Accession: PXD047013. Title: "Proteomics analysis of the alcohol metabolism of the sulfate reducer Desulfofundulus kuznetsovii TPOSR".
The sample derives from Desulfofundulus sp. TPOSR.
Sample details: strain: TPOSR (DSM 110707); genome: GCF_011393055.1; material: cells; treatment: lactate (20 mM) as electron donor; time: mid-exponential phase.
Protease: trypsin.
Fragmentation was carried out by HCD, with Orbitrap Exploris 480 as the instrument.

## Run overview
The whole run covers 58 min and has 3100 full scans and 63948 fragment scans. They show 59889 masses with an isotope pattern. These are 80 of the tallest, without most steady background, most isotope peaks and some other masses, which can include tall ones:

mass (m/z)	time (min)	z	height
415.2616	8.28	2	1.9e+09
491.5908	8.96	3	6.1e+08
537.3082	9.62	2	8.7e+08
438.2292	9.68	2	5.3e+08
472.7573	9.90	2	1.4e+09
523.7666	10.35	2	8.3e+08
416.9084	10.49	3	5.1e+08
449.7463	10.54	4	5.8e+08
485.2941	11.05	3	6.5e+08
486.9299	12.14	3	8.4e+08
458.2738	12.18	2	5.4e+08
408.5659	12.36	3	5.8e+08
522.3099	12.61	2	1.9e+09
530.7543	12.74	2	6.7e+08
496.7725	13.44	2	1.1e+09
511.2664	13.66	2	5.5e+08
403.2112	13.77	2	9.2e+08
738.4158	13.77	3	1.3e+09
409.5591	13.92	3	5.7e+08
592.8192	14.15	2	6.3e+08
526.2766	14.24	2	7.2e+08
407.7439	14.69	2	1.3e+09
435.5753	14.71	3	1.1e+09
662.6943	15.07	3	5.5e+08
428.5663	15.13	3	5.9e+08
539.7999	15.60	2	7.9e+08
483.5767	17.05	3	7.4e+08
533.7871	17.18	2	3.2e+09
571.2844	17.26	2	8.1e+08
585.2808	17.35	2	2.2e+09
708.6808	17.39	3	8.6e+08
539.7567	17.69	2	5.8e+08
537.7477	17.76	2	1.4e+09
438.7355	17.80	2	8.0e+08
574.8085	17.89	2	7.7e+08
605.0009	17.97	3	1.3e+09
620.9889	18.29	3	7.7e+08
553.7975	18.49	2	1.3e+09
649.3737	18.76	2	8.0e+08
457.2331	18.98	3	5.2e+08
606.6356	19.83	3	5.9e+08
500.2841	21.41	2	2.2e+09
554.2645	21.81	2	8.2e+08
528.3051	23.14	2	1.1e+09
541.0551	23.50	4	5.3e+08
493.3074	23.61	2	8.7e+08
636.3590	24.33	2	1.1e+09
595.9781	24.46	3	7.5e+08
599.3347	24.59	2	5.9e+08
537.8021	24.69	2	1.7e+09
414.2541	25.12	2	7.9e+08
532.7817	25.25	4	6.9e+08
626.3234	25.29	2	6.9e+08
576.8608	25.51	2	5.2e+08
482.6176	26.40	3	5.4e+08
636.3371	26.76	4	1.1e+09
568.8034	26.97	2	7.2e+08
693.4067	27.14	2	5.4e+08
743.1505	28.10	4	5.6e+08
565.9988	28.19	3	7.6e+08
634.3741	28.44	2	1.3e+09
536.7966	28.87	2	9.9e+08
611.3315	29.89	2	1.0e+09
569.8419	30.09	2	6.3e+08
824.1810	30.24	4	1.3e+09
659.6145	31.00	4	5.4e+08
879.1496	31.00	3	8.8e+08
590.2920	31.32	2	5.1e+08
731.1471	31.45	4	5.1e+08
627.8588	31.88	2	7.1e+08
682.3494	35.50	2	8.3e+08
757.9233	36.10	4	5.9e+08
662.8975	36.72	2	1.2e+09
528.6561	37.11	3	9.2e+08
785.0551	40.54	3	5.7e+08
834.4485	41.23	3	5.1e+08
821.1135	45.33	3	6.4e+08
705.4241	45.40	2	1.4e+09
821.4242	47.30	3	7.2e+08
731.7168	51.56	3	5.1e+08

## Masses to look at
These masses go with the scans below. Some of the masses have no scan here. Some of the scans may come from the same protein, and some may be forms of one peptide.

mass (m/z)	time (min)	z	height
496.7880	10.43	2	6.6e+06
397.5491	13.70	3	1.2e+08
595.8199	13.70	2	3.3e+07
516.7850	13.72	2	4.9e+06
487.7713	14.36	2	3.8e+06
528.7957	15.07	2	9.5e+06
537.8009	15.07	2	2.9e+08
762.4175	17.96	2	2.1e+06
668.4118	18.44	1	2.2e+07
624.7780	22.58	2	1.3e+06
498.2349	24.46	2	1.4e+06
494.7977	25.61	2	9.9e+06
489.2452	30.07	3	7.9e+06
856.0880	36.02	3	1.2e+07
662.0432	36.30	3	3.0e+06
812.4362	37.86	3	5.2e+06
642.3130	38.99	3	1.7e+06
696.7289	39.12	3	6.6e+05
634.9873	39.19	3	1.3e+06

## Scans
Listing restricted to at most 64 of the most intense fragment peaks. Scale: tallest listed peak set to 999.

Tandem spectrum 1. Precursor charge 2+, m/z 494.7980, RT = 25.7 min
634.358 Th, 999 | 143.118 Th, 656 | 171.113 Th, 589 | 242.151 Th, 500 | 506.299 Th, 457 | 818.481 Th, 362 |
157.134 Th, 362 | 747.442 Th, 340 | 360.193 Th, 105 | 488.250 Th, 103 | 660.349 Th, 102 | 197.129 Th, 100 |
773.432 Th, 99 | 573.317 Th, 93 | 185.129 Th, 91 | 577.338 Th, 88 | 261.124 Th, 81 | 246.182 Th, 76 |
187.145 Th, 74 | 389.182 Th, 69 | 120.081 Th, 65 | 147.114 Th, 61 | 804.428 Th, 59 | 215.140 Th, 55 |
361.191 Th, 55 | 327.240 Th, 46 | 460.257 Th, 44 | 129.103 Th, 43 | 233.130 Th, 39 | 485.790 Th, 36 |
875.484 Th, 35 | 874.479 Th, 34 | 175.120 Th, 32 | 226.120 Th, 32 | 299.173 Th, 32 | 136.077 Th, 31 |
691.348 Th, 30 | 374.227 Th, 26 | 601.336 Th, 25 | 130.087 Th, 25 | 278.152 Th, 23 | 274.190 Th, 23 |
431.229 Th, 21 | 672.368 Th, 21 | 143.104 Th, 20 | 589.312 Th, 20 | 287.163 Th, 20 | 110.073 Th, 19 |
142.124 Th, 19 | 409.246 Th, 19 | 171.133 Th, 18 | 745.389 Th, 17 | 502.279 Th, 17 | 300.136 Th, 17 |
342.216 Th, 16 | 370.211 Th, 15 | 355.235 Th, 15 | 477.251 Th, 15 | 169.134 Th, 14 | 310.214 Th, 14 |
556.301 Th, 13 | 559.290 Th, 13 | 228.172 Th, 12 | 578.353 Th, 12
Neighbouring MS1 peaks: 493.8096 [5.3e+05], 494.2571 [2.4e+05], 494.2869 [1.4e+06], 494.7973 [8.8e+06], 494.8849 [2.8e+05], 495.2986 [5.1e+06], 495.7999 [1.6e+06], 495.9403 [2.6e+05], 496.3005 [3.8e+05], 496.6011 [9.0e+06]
Peak identities:
147.11 → y(1) +K
246.18 → y(2) +V
409.25 → y(3) +Y
506.30 → y(4) +P
577.34 → y(5) +A
634.36 → y(6) +G
747.44 → y(7) +I
374.23 → y(7)++
818.48 → y(8) +A
171.11 → b(2) +GL
242.15 → b(3) +A
355.24 → b(4) +I
129.10 → y(1)-H2O
130.09 → y(1)-NH3
228.17 → y(2)-H2O
143.12 → a(2)
327.24 → a(4)
485.79 → p-H2O++
157.13 → internal LA-CO
185.13 → internal LA
226.12 → internal GAP
233.13 → internal PY-CO
261.12 → internal PY
360.19 → internal PYV
389.18 → internal GAPY
431.23 → internal APYV
136.08 → imm(Y)
Possible peptides:
1. GLAIGAPYVK, probability 99%

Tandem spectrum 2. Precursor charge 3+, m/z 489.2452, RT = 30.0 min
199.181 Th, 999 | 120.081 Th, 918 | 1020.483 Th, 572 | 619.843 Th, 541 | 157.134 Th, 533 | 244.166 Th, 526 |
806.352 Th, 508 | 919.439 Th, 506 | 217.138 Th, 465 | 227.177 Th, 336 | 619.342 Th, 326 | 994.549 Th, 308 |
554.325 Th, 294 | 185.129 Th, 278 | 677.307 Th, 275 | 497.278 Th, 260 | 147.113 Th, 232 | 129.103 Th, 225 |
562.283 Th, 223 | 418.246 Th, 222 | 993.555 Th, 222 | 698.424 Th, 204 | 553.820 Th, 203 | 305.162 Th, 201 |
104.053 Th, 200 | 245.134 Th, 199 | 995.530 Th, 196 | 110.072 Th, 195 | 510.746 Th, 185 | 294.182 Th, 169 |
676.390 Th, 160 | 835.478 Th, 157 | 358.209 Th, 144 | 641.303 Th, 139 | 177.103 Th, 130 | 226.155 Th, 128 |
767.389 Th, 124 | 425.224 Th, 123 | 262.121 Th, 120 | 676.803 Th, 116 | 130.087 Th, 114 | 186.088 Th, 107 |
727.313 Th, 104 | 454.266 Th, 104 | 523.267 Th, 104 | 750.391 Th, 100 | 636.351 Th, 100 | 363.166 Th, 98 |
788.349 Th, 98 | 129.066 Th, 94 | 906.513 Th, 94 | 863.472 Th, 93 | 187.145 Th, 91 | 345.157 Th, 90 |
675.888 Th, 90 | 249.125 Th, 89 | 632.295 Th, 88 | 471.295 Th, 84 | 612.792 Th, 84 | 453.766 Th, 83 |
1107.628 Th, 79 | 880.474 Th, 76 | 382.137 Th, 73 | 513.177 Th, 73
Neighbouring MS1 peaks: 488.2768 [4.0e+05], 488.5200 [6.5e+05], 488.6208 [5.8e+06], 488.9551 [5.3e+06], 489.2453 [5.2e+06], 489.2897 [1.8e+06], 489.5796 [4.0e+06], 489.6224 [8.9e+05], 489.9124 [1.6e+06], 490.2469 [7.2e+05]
Peak identities:
147.11 → y(1) +K
294.18 → y(2) +F
425.22 → y(3) +M
562.28 → y(4) +H
677.31 → y(5) +D
806.35 → y(6) +E
919.44 → y(7) +L
1020.48 → y(8) +T
510.75 → y(8)++
612.79 → y(10)++ +GF
641.30 → y(11)++ +G
185.13 → b(2) +IA
129.10 → y(1)-H2O
130.09 → y(1)-NH3
788.35 → y(6)-H2O
632.30 → y(11)-H2O++
157.13 → a(2)
186.09 → internal AGG
262.12 → internal GGF
363.17 → internal GGFT
382.14 → internal EDH
513.18 → internal EDHM
104.05 → imm(M)
110.07 → imm(H)
120.08 → imm(F)
Possible peptides:
1. IAGGFTLEDHMFK, probability 99%

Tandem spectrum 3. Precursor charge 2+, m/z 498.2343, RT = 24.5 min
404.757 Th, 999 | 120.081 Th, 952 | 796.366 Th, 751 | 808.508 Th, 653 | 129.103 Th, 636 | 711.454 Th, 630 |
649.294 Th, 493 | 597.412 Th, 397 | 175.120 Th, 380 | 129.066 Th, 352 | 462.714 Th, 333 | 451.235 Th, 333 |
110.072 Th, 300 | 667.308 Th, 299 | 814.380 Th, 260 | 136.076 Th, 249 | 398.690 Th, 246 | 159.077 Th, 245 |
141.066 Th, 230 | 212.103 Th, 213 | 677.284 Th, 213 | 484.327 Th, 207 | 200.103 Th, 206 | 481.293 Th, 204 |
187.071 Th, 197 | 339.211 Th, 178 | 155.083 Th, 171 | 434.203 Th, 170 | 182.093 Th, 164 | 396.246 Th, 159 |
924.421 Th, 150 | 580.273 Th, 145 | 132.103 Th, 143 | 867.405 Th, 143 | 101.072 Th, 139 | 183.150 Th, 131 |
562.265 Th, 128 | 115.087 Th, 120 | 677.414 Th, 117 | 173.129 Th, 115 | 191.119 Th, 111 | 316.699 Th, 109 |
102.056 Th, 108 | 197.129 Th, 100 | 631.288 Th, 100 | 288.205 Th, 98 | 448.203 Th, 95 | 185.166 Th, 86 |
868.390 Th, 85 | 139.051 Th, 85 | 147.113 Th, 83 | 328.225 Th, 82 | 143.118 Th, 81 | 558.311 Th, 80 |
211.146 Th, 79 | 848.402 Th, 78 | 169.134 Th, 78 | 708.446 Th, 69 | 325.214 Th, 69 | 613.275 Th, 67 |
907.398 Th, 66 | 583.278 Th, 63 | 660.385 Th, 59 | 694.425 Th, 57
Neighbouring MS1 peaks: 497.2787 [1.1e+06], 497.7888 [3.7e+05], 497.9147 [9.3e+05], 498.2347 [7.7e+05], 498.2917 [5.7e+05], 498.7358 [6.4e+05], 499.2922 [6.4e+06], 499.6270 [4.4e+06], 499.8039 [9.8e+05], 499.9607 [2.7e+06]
Peak identities: no ion series assigned
Possible peptides: no reliable match

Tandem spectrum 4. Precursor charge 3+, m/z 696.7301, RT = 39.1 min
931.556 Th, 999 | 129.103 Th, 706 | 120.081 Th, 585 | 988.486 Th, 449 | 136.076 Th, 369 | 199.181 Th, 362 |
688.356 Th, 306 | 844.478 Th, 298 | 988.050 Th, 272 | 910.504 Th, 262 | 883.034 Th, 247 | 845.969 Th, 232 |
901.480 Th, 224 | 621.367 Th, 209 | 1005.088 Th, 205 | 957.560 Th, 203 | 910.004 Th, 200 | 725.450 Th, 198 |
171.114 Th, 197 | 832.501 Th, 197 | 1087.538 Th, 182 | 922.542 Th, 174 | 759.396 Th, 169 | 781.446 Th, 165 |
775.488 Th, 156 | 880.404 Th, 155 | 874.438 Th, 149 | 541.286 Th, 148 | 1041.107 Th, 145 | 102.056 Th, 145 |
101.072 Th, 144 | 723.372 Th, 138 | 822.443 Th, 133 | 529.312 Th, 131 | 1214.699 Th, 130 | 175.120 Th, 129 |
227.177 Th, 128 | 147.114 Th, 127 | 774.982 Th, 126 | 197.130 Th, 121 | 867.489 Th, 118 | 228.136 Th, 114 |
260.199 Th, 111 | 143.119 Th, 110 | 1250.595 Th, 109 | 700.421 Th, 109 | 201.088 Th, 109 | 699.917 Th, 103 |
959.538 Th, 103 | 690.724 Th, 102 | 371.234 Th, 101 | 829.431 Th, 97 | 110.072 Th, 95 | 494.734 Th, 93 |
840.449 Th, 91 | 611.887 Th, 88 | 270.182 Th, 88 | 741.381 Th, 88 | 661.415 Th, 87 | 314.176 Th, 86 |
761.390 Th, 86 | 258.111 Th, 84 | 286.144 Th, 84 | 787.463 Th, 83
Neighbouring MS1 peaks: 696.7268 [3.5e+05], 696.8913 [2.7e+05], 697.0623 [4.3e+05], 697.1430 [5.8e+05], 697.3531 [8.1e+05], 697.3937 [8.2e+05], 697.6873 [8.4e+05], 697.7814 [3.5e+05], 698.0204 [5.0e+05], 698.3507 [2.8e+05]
Peak identities:
147.11 → y(1) +K
260.20 → y(2) +L
787.46 → y(7)
844.48 → y(8) +G
957.56 → y(9) +L
1214.70 → y(11) +EK
699.92 → y(13)++ +AI
781.45 → y(14)++ +Y
845.97 → y(15)++ +E
910.00 → y(16)++ +Q
959.54 → y(17)++ +V
988.05 → y(18)++ +G
171.11 → b(2) +LG
270.18 → b(3) +V
761.39 → b(7)
129.10 → y(1)-H2O
371.23 → y(3)-H2O
901.48 → y(16)-NH3++
143.12 → a(2)
690.72 → p-H2O+++
286.14 → internal GVE
314.18 → internal AIE
101.07 → imm(Q)
102.06 → imm(E)
136.08 → imm(Y)
700.42 → y(13)++ isotope
910.50 → y(16)++ isotope
Possible peptides:
1. LGVQEYAIEKLGVEAVELK, probability 99%
Probably mixed in: QLAELADVYVNDAFGTAHR, 3+, precursor 697.35. Ions: y(1) 175.12, y(5) 541.29, y(6) 688.36, b(7) 741.38, y(7) 759.40, b(8) 840.45, y(10) 1087.54, y(11) 1250.60

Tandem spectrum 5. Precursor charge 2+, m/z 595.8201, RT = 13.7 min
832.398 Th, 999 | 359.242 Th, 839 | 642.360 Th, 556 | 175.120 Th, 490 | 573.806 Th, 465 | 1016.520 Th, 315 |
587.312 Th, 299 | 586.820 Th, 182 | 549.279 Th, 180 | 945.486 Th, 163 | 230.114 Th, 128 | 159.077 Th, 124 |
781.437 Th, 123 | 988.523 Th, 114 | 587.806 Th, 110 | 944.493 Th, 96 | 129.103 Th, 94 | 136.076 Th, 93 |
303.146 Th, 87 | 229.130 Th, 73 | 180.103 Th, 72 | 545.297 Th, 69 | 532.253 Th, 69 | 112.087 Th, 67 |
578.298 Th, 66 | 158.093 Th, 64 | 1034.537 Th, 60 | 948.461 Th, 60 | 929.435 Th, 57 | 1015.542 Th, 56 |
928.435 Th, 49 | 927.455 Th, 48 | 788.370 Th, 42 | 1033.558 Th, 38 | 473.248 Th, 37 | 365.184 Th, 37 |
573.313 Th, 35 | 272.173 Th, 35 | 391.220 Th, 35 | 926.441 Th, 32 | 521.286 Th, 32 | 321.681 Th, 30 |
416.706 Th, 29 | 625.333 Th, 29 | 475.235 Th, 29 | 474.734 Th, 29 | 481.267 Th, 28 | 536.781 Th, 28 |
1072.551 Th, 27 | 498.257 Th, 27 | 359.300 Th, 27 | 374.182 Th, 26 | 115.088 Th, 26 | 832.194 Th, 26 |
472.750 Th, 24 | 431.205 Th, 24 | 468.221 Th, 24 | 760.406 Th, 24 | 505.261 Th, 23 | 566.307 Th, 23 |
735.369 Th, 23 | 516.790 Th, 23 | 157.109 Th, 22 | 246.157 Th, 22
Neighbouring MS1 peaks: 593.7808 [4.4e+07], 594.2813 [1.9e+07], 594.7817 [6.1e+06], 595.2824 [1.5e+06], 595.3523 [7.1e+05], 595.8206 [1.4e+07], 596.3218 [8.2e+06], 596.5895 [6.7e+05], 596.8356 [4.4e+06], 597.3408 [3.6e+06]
Peak identities:
175.12 → y(1) +R
246.16 → y(2) +A
359.24 → y(3) +L
642.36 → y(6) +PAD
321.68 → y(6)++
481.27 → y(8)++ +YR
516.79 → y(9)++ +A
159.08 → b(2) +TG
230.11 → b(3) +A
549.28 → b(5) +YR
832.40 → b(8) +PAD
416.71 → b(8)++
945.49 → b(9) +L
473.25 → b(9)++
1016.52 → b(10) +A
157.11 → y(1)-H2O
158.09 → y(1)-NH3
229.13 → y(2)-NH3
625.33 → y(6)-NH3
781.44 → y(7)-NH3
391.22 → y(7)-NH3++
944.49 → y(8)-NH3
472.75 → y(8)-NH3++
1015.54 → y(9)-NH3
1072.55 → y(10)-NH3
536.78 → y(10)-NH3++
532.25 → b(5)-NH3
521.29 → a(5)
988.52 → a(10)
586.82 → p-H2O++
587.31 → p-NH3++
112.09 → imm(R-NH3)
136.08 → imm(Y)
Possible peptides:
1. TGAYRPADLAR, probability 99%

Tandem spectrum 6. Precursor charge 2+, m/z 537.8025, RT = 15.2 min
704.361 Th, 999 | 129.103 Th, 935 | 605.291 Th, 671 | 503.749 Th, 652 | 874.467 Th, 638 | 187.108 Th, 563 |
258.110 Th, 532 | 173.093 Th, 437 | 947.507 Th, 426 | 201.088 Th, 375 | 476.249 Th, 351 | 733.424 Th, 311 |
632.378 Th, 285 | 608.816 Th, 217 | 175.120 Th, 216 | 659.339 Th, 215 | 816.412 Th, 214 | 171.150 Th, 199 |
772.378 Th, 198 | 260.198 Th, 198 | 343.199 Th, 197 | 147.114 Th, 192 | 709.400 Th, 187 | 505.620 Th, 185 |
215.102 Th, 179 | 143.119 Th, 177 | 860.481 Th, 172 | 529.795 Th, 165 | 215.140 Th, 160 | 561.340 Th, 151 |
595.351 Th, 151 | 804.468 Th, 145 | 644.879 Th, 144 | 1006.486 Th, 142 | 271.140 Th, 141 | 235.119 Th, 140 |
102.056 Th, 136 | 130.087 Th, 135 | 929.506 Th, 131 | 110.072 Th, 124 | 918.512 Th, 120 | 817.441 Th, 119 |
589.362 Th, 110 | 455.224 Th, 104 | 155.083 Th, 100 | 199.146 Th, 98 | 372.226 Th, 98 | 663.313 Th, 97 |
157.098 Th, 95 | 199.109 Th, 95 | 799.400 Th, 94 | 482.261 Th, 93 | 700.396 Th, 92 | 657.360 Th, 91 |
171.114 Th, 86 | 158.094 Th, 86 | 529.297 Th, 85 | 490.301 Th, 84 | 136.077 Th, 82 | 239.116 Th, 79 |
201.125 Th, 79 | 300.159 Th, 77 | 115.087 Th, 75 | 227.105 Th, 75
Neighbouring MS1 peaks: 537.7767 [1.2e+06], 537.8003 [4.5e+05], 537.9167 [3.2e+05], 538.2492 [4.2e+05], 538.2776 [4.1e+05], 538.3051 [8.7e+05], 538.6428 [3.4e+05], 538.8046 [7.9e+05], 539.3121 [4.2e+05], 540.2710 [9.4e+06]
Peak identities:
175.12 → y(1) +R
490.30 → y(4) +TLT
561.34 → y(5) +A
632.38 → y(6) +A
733.42 → y(7) +T
804.47 → y(8) +A
918.51 → y(9) +N
157.10 → b(2) +GV
271.14 → b(3) +N
158.09 → y(1)-NH3
372.23 → y(3)-NH3
129.10 → a(2)
529.30 → p-NH3++
Possible peptides:
1. GVNATAATLTR, probability 99%

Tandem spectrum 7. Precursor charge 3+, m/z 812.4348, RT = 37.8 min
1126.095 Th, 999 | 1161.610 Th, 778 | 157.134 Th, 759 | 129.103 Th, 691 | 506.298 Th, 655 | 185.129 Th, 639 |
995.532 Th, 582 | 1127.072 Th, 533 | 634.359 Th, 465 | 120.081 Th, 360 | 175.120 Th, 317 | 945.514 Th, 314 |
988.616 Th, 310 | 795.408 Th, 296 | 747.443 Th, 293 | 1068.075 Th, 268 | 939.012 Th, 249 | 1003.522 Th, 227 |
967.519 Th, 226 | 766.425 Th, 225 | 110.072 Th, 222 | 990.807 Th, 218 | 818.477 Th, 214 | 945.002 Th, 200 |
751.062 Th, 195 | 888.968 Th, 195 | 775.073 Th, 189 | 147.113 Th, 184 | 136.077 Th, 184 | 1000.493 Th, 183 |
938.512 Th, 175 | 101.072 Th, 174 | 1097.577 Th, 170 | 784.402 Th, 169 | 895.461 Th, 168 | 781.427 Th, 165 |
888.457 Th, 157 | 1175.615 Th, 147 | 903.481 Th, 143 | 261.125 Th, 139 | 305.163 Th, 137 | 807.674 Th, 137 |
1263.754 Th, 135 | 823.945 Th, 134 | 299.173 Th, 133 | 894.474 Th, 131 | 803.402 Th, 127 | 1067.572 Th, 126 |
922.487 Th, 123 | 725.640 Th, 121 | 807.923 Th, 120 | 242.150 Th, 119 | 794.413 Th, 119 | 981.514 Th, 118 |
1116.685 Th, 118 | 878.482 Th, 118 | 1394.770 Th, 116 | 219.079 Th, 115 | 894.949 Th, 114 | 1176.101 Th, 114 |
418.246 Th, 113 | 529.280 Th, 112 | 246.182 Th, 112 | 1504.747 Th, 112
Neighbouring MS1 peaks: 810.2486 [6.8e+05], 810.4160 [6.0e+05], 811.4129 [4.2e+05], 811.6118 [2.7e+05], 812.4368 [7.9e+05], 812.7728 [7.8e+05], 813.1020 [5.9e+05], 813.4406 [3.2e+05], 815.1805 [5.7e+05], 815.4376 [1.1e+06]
Relative to scan 2, the neutral mass is about 969.57 Da heavier. The peaks in common include scan 2's b(2) and y(1). Moved by the same mass, divided by the ion's charge: that scan's y(2) to 1263.75 (y(12) here), y(8)++ to 995.53 (y(18)++ here), y(10)++ to 1097.58 (y(20)++ here), y(11)++ to 1126.10 (y(21)++ here).
Peak identities:
147.11 → y(1) +K
246.18 → y(2) +V
506.30 → y(4) +PY
634.36 → y(6) +GA
747.44 → y(7) +I
818.48 → y(8) +A
1116.69 → y(11) +KGL
1263.75 → y(12) +F
766.43 → y(14)++ +HM
823.95 → y(15)++ +D
888.46 → y(16)++ +E
945.00 → y(17)++ +L
995.53 → y(18)++ +T
1097.58 → y(20)++ +GF
1126.10 → y(21)++ +G
751.06 → y(21)+++
1161.61 → y(22)++ +A
185.13 → b(2) +IA
242.15 → b(3) +G
299.17 → b(4) +G
1504.75 → b(14)
129.10 → y(1)-H2O
529.28 → b(6)-H2O
157.13 → a(2)
261.13 → internal PY
110.07 → imm(H)
120.08 → imm(F)
136.08 → imm(Y)
Possible peptides:
1. IAGGFTLEDHMFKGLAIGAPYVK, probability 99%

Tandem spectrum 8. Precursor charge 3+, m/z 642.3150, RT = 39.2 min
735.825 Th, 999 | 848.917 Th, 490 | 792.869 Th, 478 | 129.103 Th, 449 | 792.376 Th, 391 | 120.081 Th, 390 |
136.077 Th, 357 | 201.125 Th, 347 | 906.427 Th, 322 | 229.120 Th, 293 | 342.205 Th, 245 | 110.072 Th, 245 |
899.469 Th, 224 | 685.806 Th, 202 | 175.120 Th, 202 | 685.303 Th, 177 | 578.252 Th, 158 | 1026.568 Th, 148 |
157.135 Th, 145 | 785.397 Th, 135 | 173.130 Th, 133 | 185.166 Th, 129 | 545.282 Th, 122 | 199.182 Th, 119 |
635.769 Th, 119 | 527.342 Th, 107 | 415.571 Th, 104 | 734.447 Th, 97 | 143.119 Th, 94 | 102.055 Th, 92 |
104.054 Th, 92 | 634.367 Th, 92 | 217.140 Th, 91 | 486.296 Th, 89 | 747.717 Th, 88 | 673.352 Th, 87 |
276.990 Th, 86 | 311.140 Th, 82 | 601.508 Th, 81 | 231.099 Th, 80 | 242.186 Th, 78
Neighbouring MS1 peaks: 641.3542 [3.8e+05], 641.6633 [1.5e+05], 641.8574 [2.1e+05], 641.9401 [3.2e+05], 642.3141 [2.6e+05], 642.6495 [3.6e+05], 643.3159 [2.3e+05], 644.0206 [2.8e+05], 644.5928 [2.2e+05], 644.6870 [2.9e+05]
Peak identities:
175.12 → y(1) +R
545.28 → y(4) +SPW
635.77 → y(13)++
685.30 → y(14)++ +V
735.83 → y(15)++ +T
792.38 → y(16)++ +L
848.92 → y(17)++ +L
906.43 → y(18)++ +D
229.12 → b(2) +LD
342.21 → b(3) +L
201.13 → a(2)
104.05 → imm(M)
685.81 → y(14)++ isotope
Possible peptides:
1. LDLLTVDGAGGGTGMSPWR and a sodium ion in place of a proton (+21.982 Da), position not fixed by the fragments, probability 40%
2. anything else, probability 60%

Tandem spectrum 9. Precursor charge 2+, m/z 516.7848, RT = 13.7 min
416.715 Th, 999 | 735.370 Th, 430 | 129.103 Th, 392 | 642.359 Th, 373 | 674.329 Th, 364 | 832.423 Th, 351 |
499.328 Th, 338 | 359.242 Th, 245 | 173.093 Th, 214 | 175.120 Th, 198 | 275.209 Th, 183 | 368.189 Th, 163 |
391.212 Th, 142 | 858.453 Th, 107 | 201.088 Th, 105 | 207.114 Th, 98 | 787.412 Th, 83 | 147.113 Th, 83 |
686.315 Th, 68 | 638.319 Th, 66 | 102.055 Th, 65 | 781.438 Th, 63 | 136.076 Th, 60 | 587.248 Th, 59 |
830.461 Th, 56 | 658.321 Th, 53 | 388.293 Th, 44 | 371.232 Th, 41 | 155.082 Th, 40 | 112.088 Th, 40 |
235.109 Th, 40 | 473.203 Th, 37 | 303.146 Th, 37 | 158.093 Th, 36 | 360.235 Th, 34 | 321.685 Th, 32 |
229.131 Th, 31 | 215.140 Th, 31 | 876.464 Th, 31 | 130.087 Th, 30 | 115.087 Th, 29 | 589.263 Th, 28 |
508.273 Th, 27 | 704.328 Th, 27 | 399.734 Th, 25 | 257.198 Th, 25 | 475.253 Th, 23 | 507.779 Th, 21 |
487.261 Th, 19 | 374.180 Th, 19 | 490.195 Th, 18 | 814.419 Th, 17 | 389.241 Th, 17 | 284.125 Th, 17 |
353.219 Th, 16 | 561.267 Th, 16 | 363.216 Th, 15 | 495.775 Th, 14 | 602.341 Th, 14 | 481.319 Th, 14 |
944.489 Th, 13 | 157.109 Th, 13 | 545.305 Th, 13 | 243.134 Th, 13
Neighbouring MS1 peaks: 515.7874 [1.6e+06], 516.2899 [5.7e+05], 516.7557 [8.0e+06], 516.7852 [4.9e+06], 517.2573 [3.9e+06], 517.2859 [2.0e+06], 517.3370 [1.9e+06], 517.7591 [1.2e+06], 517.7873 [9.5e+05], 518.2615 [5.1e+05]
Against scan 5, the neutral mass is about 158.07 Da lighter. The two peak together, so the shorter may have broken off the longer in the ion source. The peaks in common include that scan's y(1), y(3), y(6) and y(6)++. Shifted by that mass: that scan's b(5) to 391.21 (b(3) here), b(8) to 674.33 (b(6) here), b(9) to 787.41 (b(7) here), b(10) to 858.45 (b(8) here).
Peak identities:
175.12 → y(1) +R
359.24 → y(3) +LA
545.31 → y(5) +AD
642.36 → y(6) +P
321.69 → y(6)++
399.73 → y(7)++ +R
235.11 → b(2) +AY
391.21 → b(3) +R
674.33 → b(6) +PAD
787.41 → b(7) +L
858.45 → b(8) +A
157.11 → y(1)-H2O
158.09 → y(1)-NH3
229.13 → y(2)-NH3
781.44 → y(7)-NH3
374.18 → b(3)-NH3
207.11 → a(2)
363.22 → a(3)
830.46 → a(8)
507.78 → p-H2O++
508.27 → p-NH3++
284.13 → internal PAD
112.09 → imm(R-NH3)
136.08 → imm(Y)
Possible peptides:
1. AYRPADLAR, probability 99%

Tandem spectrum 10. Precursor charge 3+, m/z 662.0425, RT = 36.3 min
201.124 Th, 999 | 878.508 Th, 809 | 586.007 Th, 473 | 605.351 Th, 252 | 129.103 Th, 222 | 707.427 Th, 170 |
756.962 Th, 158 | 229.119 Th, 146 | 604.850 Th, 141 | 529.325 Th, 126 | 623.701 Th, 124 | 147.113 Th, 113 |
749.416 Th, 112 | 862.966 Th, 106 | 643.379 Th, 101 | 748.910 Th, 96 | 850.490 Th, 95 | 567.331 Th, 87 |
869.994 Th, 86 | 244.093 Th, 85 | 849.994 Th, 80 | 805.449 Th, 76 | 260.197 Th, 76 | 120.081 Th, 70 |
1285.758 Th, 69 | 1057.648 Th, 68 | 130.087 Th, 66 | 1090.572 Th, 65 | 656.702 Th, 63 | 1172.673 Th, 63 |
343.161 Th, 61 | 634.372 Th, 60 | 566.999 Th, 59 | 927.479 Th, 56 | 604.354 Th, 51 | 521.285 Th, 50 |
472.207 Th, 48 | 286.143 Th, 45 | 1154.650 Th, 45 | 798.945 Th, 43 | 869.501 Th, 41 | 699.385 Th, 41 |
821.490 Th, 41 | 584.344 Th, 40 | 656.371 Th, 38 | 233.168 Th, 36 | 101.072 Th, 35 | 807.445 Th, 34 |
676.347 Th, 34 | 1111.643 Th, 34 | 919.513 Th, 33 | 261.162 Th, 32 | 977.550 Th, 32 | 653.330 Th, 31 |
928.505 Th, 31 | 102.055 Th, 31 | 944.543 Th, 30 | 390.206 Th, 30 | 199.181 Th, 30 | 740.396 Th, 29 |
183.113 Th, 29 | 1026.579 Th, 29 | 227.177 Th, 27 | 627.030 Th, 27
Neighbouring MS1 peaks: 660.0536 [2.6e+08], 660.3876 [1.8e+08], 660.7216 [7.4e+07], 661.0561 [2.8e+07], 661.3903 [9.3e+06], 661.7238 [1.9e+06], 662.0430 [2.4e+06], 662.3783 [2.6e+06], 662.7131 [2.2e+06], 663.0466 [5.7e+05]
Peak identities:
147.11 → y(1) +K
260.20 → y(2) +L
1057.65 → y(9)
529.33 → y(9)++
1172.67 → y(10) +D
1285.76 → y(11) +L
643.38 → y(11)++
707.43 → y(12)++ +K
756.96 → y(13)++ +V
821.49 → y(14)++ +E
849.99 → y(15)++ +G
567.00 → y(15)+++
878.51 → y(16)++ +G
586.01 → y(16)+++
623.70 → y(17)+++ +I
229.12 → b(2) +DI
286.14 → b(3) +G
343.16 → b(4) +G
472.21 → b(5) +E
927.48 → b(9)
798.95 → b(15)++
862.97 → b(16)++ +Q
919.51 → b(17)++ +L
129.10 → y(1)-H2O
130.09 → y(1)-NH3
1154.65 → y(10)-H2O
634.37 → y(11)-H2O++
869.50 → y(16)-H2O++
869.99 → y(16)-NH3++
201.12 → a(2)
656.37 → p-NH3+++
244.09 → internal GGE
101.07 → imm(Q)
102.06 → imm(E)
567.33 → y(15)+++ isotope
656.70 → p-NH3+++ isotope
850.49 → y(15)++ isotope
Possible peptides:
1. DIGGEVKLDSLERALQLK, probability 99%

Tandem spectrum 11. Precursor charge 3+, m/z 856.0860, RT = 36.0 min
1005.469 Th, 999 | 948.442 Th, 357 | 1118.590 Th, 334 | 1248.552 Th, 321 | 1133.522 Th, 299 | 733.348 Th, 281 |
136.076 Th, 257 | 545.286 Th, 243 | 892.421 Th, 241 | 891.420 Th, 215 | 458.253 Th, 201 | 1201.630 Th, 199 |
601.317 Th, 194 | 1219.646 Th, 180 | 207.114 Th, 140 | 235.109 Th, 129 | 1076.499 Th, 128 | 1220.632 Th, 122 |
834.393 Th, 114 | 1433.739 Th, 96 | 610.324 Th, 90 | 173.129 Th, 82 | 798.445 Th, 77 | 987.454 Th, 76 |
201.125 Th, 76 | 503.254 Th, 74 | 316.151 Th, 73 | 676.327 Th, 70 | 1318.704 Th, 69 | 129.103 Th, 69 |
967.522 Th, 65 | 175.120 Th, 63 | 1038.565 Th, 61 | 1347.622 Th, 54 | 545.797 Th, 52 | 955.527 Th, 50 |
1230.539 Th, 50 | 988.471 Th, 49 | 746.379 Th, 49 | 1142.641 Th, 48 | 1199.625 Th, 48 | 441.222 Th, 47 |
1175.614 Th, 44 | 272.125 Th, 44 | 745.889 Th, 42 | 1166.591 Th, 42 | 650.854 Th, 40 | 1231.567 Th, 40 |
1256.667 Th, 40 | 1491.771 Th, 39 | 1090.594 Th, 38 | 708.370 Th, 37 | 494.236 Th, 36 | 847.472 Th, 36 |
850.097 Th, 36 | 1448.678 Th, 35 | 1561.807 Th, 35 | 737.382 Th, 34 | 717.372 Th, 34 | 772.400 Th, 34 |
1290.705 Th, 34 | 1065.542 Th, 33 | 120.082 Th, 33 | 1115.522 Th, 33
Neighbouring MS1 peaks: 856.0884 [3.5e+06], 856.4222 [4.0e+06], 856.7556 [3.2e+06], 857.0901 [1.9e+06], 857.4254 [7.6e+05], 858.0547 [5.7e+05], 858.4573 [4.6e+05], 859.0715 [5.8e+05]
Peak identities:
175.12 → y(1) +R
458.25 → y(3) +PW
545.29 → y(4) +S
676.33 → y(5) +M
733.35 → y(6) +G
834.39 → y(7) +T
891.42 → y(8) +G
948.44 → y(9) +G
1005.47 → y(10) +G
1076.50 → y(11) +A
1133.52 → y(12) +G
1248.55 → y(13) +D
1347.62 → y(14) +V
1448.68 → y(15) +T
1065.54 → y(21)++
1166.59 → y(23)++ +SD
235.11 → b(2) +YA
892.42 → b(8)
503.25 → b(9)++ +L
1118.59 → b(10) +L
1219.65 → b(11) +T
610.32 → b(11)++
1318.70 → b(12) +V
1433.74 → b(13) +D
717.37 → b(13)++
745.89 → b(14)++ +G
1561.81 → b(15) +A
441.22 → y(3)-NH3
987.45 → y(10)-H2O
494.24 → y(10)-H2O++
1115.52 → y(12)-H2O
1230.54 → y(13)-H2O
988.47 → b(9)-NH3
1201.63 → b(11)-H2O
601.32 → b(11)-H2O++
650.85 → b(12)-H2O++
708.37 → b(13)-H2O++
772.40 → b(15)-H2O++
207.11 → a(2)
1090.59 → a(10)
1290.71 → a(12)
173.13 → internal TV-CO
201.13 → internal TV
272.13 → internal VDG
316.15 → internal TVD
136.08 → imm(Y)
Possible peptides:
1. YASDARLDLLTVDGAGGGTGMSPWR, probability 99%

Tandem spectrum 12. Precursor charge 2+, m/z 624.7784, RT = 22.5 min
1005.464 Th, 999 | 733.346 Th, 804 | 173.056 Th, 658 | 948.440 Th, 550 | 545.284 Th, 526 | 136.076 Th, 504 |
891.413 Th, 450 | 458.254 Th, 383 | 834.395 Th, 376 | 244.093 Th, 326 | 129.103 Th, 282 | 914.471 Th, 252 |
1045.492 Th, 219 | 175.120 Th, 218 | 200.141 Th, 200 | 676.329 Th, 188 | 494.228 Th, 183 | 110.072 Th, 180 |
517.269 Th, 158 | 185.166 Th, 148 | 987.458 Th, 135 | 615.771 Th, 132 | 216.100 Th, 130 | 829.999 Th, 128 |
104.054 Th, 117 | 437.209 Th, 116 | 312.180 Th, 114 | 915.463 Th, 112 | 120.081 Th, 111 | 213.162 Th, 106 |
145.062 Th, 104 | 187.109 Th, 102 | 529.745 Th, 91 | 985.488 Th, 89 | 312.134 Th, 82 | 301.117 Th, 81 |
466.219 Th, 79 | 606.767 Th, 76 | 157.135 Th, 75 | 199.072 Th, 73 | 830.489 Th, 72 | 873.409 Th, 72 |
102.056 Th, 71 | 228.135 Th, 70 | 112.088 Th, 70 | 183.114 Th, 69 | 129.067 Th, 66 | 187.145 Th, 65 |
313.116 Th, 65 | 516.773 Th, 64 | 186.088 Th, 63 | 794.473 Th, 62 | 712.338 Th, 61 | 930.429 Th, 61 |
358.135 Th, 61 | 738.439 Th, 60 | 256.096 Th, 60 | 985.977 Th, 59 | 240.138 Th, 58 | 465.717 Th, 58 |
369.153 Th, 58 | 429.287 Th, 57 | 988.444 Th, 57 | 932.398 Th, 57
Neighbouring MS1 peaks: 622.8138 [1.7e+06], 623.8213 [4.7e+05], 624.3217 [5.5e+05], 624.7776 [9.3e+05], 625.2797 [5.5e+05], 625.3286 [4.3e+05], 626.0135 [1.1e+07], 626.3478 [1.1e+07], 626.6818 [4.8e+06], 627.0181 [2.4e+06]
Compared with scan 11, this peptide measures about 1317.69 Da lighter. Shared peaks include scan 11's y(3), y(4), y(5), y(6), y(7), y(8), y(9) and y(10).
Peak identities:
175.12 → y(1) +R
458.25 → y(3) +PW
545.28 → y(4) +S
676.33 → y(5) +M
733.35 → y(6) +G
834.40 → y(7) +T
891.41 → y(8) +G
948.44 → y(9) +G
1005.46 → y(10) +G
173.06 → b(2) +DG
244.09 → b(3) +A
301.12 → b(4) +G
358.14 → b(5) +G
873.41 → y(8)-H2O
437.21 → y(8)-H2O++
930.43 → y(9)-H2O
465.72 → y(9)-H2O++
987.46 → y(10)-H2O
988.44 → y(10)-NH3
494.23 → y(10)-H2O++
529.75 → y(11)-H2O++
145.06 → a(2)
216.10 → a(3)
615.77 → p-H2O++
129.07 → internal GA
186.09 → internal GAG
104.05 → imm(M)
112.09 → imm(R-NH3)
Possible peptides:
1. DGAGGGTGMSPWR, probability 99%

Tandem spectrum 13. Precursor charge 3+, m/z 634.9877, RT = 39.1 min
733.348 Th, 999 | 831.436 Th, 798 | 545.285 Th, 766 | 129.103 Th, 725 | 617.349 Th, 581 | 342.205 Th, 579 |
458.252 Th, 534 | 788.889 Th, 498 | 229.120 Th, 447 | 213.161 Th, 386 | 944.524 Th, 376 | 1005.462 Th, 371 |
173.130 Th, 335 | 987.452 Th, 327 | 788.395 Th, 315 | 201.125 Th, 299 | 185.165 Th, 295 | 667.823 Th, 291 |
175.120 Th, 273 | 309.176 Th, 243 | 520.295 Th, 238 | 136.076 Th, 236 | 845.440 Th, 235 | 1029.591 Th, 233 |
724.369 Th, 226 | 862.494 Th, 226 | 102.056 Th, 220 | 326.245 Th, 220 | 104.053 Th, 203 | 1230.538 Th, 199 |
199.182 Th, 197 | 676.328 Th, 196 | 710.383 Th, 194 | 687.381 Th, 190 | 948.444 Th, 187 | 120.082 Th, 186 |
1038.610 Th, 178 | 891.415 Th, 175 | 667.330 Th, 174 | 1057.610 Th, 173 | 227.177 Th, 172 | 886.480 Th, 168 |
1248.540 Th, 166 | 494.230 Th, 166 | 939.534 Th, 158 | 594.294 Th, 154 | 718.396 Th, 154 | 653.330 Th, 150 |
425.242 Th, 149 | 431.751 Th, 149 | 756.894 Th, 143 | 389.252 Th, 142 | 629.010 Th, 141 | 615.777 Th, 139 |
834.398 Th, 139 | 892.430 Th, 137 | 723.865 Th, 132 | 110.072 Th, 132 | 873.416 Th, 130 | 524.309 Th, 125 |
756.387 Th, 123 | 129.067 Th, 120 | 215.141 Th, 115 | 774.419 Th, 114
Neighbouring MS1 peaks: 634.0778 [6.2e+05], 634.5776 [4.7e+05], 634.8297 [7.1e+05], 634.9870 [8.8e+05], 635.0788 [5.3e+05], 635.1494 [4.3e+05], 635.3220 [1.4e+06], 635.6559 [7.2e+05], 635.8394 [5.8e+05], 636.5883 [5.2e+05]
Against scan 12, this peptide measures about 654.40 Da heavier. The peaks in common include scan 12's y(3), y(4), y(5), y(6), y(7), y(8), y(9) and y(10).
Peak identities:
175.12 → y(1) +R
458.25 → y(3) +PW
545.29 → y(4) +S
676.33 → y(5) +M
733.35 → y(6) +G
834.40 → y(7) +T
891.42 → y(8) +G
948.44 → y(9) +G
1005.46 → y(10) +G
1248.54 → y(13) +DGA
229.12 → b(2) +LD
342.21 → b(3) +L
873.42 → y(8)-H2O
987.45 → y(10)-H2O
494.23 → y(10)-H2O++
1230.54 → y(13)-H2O
615.78 → y(13)-H2O++
201.13 → a(2)
104.05 → imm(M)
Possible peptides:
1. LDLLTVDGAGGGTGMSPWR, probability 99%

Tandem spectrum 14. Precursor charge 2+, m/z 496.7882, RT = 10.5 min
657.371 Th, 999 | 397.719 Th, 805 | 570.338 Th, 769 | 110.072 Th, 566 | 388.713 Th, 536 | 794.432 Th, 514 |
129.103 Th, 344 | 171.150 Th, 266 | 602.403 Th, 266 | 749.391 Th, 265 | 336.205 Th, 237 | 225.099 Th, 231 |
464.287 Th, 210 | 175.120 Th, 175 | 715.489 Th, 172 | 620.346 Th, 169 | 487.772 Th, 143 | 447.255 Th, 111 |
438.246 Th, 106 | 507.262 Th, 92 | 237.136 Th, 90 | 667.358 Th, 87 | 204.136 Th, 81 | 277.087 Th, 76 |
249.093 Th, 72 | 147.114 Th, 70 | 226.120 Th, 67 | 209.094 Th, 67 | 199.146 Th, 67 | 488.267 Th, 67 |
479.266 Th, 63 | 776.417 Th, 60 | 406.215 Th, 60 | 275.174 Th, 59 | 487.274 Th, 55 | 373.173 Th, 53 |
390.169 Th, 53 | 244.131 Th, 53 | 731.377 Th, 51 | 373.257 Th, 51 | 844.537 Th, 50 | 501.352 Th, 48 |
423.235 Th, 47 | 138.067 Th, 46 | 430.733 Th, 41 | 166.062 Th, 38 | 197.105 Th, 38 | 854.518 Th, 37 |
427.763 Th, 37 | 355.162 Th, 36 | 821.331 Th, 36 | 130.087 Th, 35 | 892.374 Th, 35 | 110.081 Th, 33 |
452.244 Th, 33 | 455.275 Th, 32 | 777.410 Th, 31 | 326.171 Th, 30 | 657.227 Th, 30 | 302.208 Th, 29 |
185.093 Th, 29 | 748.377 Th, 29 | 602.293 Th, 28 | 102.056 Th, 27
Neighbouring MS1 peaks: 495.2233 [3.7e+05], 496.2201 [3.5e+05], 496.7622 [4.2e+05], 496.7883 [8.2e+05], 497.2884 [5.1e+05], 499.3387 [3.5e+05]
Peak identities:
175.12 → y(1) +R
570.34 → y(5)
657.37 → y(6) +S
794.43 → y(7) +H
397.72 → y(7)++
447.26 → y(8)++ +V
199.15 → b(2) +VV
336.21 → b(3) +H
423.24 → b(4) +S
455.28 → y(4)-H2O
776.42 → y(7)-H2O
777.41 → y(7)-NH3
388.71 → y(7)-H2O++
438.25 → y(8)-H2O++
171.15 → a(2)
185.09 → internal SP
197.11 → internal HS-CO
225.10 → internal HS
237.14 → internal VH
110.07 → imm(H)
Possible peptides:
1. VVHSPNLAR, probability 99%
Probably mixed in: DKELTMAGK, 2+, precursor 496.76. Ions: y(1) 147.11, y(2) 204.14, b(2) 244.13, y(3) 275.17, b(3) 373.17, y(4) 406.22, y(5) 507.26, y(6) 620.35, y(7) 749.39

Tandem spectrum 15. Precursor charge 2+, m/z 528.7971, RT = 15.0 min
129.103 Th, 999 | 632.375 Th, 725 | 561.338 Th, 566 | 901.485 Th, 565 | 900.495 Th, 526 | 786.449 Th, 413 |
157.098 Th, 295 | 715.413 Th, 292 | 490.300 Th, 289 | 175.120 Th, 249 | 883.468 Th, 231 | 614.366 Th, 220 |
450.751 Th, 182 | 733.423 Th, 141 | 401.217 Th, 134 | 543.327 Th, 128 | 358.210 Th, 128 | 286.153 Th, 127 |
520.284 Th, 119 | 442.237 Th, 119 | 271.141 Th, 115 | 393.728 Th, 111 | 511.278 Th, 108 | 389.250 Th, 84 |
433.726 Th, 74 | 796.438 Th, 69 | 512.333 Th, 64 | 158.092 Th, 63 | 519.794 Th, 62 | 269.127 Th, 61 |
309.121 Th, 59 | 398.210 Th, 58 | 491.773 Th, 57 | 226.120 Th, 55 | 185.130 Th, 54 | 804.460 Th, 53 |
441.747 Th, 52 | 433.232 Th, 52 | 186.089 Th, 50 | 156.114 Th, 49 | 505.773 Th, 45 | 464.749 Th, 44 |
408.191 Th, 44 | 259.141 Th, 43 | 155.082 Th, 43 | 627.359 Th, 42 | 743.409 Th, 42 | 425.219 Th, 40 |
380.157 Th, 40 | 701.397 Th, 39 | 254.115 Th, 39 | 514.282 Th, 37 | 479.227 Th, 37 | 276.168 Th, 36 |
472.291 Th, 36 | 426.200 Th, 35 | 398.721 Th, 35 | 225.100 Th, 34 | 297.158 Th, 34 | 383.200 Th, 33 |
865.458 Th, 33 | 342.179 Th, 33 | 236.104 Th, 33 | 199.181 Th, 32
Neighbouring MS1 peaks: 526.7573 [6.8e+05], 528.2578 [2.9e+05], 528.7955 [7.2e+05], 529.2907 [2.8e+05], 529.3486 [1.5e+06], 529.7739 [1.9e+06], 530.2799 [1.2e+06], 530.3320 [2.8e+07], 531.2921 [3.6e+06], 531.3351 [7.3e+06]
Relative to scan 6, the neutral mass is about 18.01 Da lighter. The peaks in common include that scan's b(2), b(3), y(1), y(4), y(5) and y(6). Shifted by that mass: that scan's y(7) to 715.41, y(8) to 786.45, y(9) to 900.50.
Peak identities:
175.12 → y(1) +R
276.17 → y(2) +T
389.25 → y(3) +L
490.30 → y(4) +T
561.34 → y(5) +A
632.38 → y(6) +A
715.41 → y(7) +T(-18.01)
358.21 → y(7)++
786.45 → y(8) +A
393.73 → y(8)++
900.50 → y(9) +N
450.75 → y(9)++
157.10 → b(2) +GV
271.14 → b(3) +N
342.18 → b(4) +A
425.22 → b(5) +T(-18.01)
158.09 → y(1)-NH3
259.14 → y(2)-NH3
472.29 → y(4)-H2O
543.33 → y(5)-H2O
614.37 → y(6)-H2O
883.47 → y(9)-NH3
441.75 → y(9)-H2O++
442.24 → y(9)-NH3++
491.77 → y(10)-NH3++
254.12 → b(3)-NH3
408.19 → b(5)-NH3
479.23 → b(6)-NH3
129.10 → a(2)
519.79 → p-H2O++
520.28 → p-NH3++
155.08 → internal AT(-18.01)
186.09 → internal NA
226.12 → internal AT(-18.01)A
269.13 → internal NAT(-18.01)
297.16 → internal AT(-18.01)AA
Possible peptides:
1. GVNAT(-18.01)AATLTR, probability 90%

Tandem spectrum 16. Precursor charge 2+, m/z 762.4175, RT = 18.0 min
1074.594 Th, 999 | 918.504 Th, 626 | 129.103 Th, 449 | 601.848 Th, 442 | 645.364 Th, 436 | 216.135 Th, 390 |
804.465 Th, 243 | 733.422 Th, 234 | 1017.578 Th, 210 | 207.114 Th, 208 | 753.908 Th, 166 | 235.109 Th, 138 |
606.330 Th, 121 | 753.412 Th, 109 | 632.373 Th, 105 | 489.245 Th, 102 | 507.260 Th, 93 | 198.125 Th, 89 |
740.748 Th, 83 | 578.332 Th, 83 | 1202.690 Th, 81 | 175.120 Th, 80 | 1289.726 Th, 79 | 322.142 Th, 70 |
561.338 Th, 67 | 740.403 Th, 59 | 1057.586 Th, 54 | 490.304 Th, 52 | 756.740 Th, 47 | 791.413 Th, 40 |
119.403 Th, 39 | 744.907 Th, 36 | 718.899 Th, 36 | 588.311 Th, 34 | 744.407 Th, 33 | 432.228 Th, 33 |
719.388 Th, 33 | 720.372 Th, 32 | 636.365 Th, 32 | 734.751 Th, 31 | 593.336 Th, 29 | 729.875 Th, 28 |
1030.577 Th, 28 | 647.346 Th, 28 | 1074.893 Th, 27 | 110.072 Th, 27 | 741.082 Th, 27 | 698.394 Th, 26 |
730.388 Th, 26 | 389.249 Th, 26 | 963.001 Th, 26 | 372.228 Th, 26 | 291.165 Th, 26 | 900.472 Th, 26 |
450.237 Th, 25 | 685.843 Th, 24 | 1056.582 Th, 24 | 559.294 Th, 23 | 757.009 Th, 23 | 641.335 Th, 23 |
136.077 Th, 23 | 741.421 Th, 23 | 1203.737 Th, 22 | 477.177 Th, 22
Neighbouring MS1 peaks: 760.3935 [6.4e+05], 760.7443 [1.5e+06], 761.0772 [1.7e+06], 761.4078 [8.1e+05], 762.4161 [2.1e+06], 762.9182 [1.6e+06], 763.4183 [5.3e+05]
Against scan 6, the neutral mass is about 449.23 Da heavier. Recurring here: scan 6's y(1), y(4), y(5), y(6), y(7), y(8) and y(9). Shifted by that mass: that scan's b(2) to 606.33 (b(6) here), b(3) to 720.37 (b(7) here).
Peak identities:
175.12 → y(1) +R
389.25 → y(3) +LT
490.30 → y(4) +T
561.34 → y(5) +A
632.37 → y(6) +A
733.42 → y(7) +T
804.47 → y(8) +A
918.50 → y(9) +N
1017.58 → y(10) +V
1074.59 → y(11) +G
1202.69 → y(12) +K
601.85 → y(12)++
1289.73 → y(13) +S
645.36 → y(13)++
718.90 → y(14)++ +F
235.11 → b(2) +SF
322.14 → b(3) +S
450.24 → b(4) +K
507.26 → b(5) +G
606.33 → b(6) +V
720.37 → b(7) +N
791.41 → b(8) +A
372.23 → y(3)-NH3
1056.58 → y(11)-H2O
593.34 → y(12)-NH3++
636.37 → y(13)-H2O++
432.23 → b(4)-H2O
489.25 → b(5)-H2O
588.31 → b(6)-H2O
559.29 → b(12)-H2O++
207.11 → a(2)
578.33 → a(6)
753.41 → p-H2O++
753.91 → p-NH3++
198.13 → internal SK-H2O
216.14 → internal SK
Possible peptides:
1. SFSKGVNATAATLTR, probability 99%

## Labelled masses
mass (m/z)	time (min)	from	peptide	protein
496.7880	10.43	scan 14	VVHSPNLAR	Glutamate synthase domain-containing protein 2 (A0A1M6JKA8)
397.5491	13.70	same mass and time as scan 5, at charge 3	TGAYRPADLAR	Glutamate synthase domain-containing protein 2 (A0A1M6JKA8)
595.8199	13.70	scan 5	TGAYRPADLAR	Glutamate synthase domain-containing protein 2 (A0A1M6JKA8)
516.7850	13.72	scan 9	AYRPADLAR	Glutamate synthase domain-containing protein 2 (A0A1M6JKA8)
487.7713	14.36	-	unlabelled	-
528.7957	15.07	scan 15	GVNAT(-18.01)AATLTR	Glutamate synthase domain-containing protein 2 (A0A1M6JKA8)
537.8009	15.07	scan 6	GVNATAATLTR	Glutamate synthase domain-containing protein 2 (A0A1M6JKA8)
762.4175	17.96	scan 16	SFSKGVNATAATLTR	Glutamate synthase domain-containing protein 2 (A0A1M6JKA8)
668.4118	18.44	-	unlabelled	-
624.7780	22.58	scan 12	DGAGGGTGMSPWR	Glutamate synthase domain-containing protein 2 (A0A1M6JKA8)
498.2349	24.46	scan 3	unlabelled	-
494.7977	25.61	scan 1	GLAIGAPYVK	Glutamate synthase domain-containing protein 2 (A0A1M6JKA8)
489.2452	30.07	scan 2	IAGGFTLEDHMFK	Glutamate synthase domain-containing protein 2 (A0A1M6JKA8)
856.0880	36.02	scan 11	YASDARLDLLTVDGAGGGTGMSPWR	Glutamate synthase domain-containing protein 2 (A0A1M6JKA8)
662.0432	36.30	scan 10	DIGGEVKLDSLERALQLK	Glutamate synthase domain-containing protein 2 (A0A1M6JKA8)
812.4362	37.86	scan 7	IAGGFTLEDHMFKGLAIGAPYVK	Glutamate synthase domain-containing protein 2 (A0A1M6JKA8)
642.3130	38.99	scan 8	LDLLTVDGAGGGTGMSPWR plus a sodium ion in place of a proton (+21.982 Da), site not determined (only a guess)	Glutamate synthase domain-containing protein 2 (A0A1M6JKA8), if the peptide is right
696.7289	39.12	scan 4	LGVQEYAIEKLGVEAVELK	Glutamate synthase domain-containing protein 2 (A0A1M6JKA8)
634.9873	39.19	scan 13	LDLLTVDGAGGGTGMSPWR	Glutamate synthase domain-containing protein 2 (A0A1M6JKA8)

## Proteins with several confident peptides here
- Scans 1, 2, 4, 5, 6, 7, 9, 10, 11, 12, 13, 14, 15 and 16: 13 peptides of Glutamate synthase domain-containing protein 2 (SAMN02745219_02632, A0A1M6JKA8, Desulfofundulus thermosubterraneus). These scans cover residues 2-16, 168-176, 202-220, 227-244, 304-314, 318-342 and 377-399 of its 526 residues. Scan 8 may belong here too.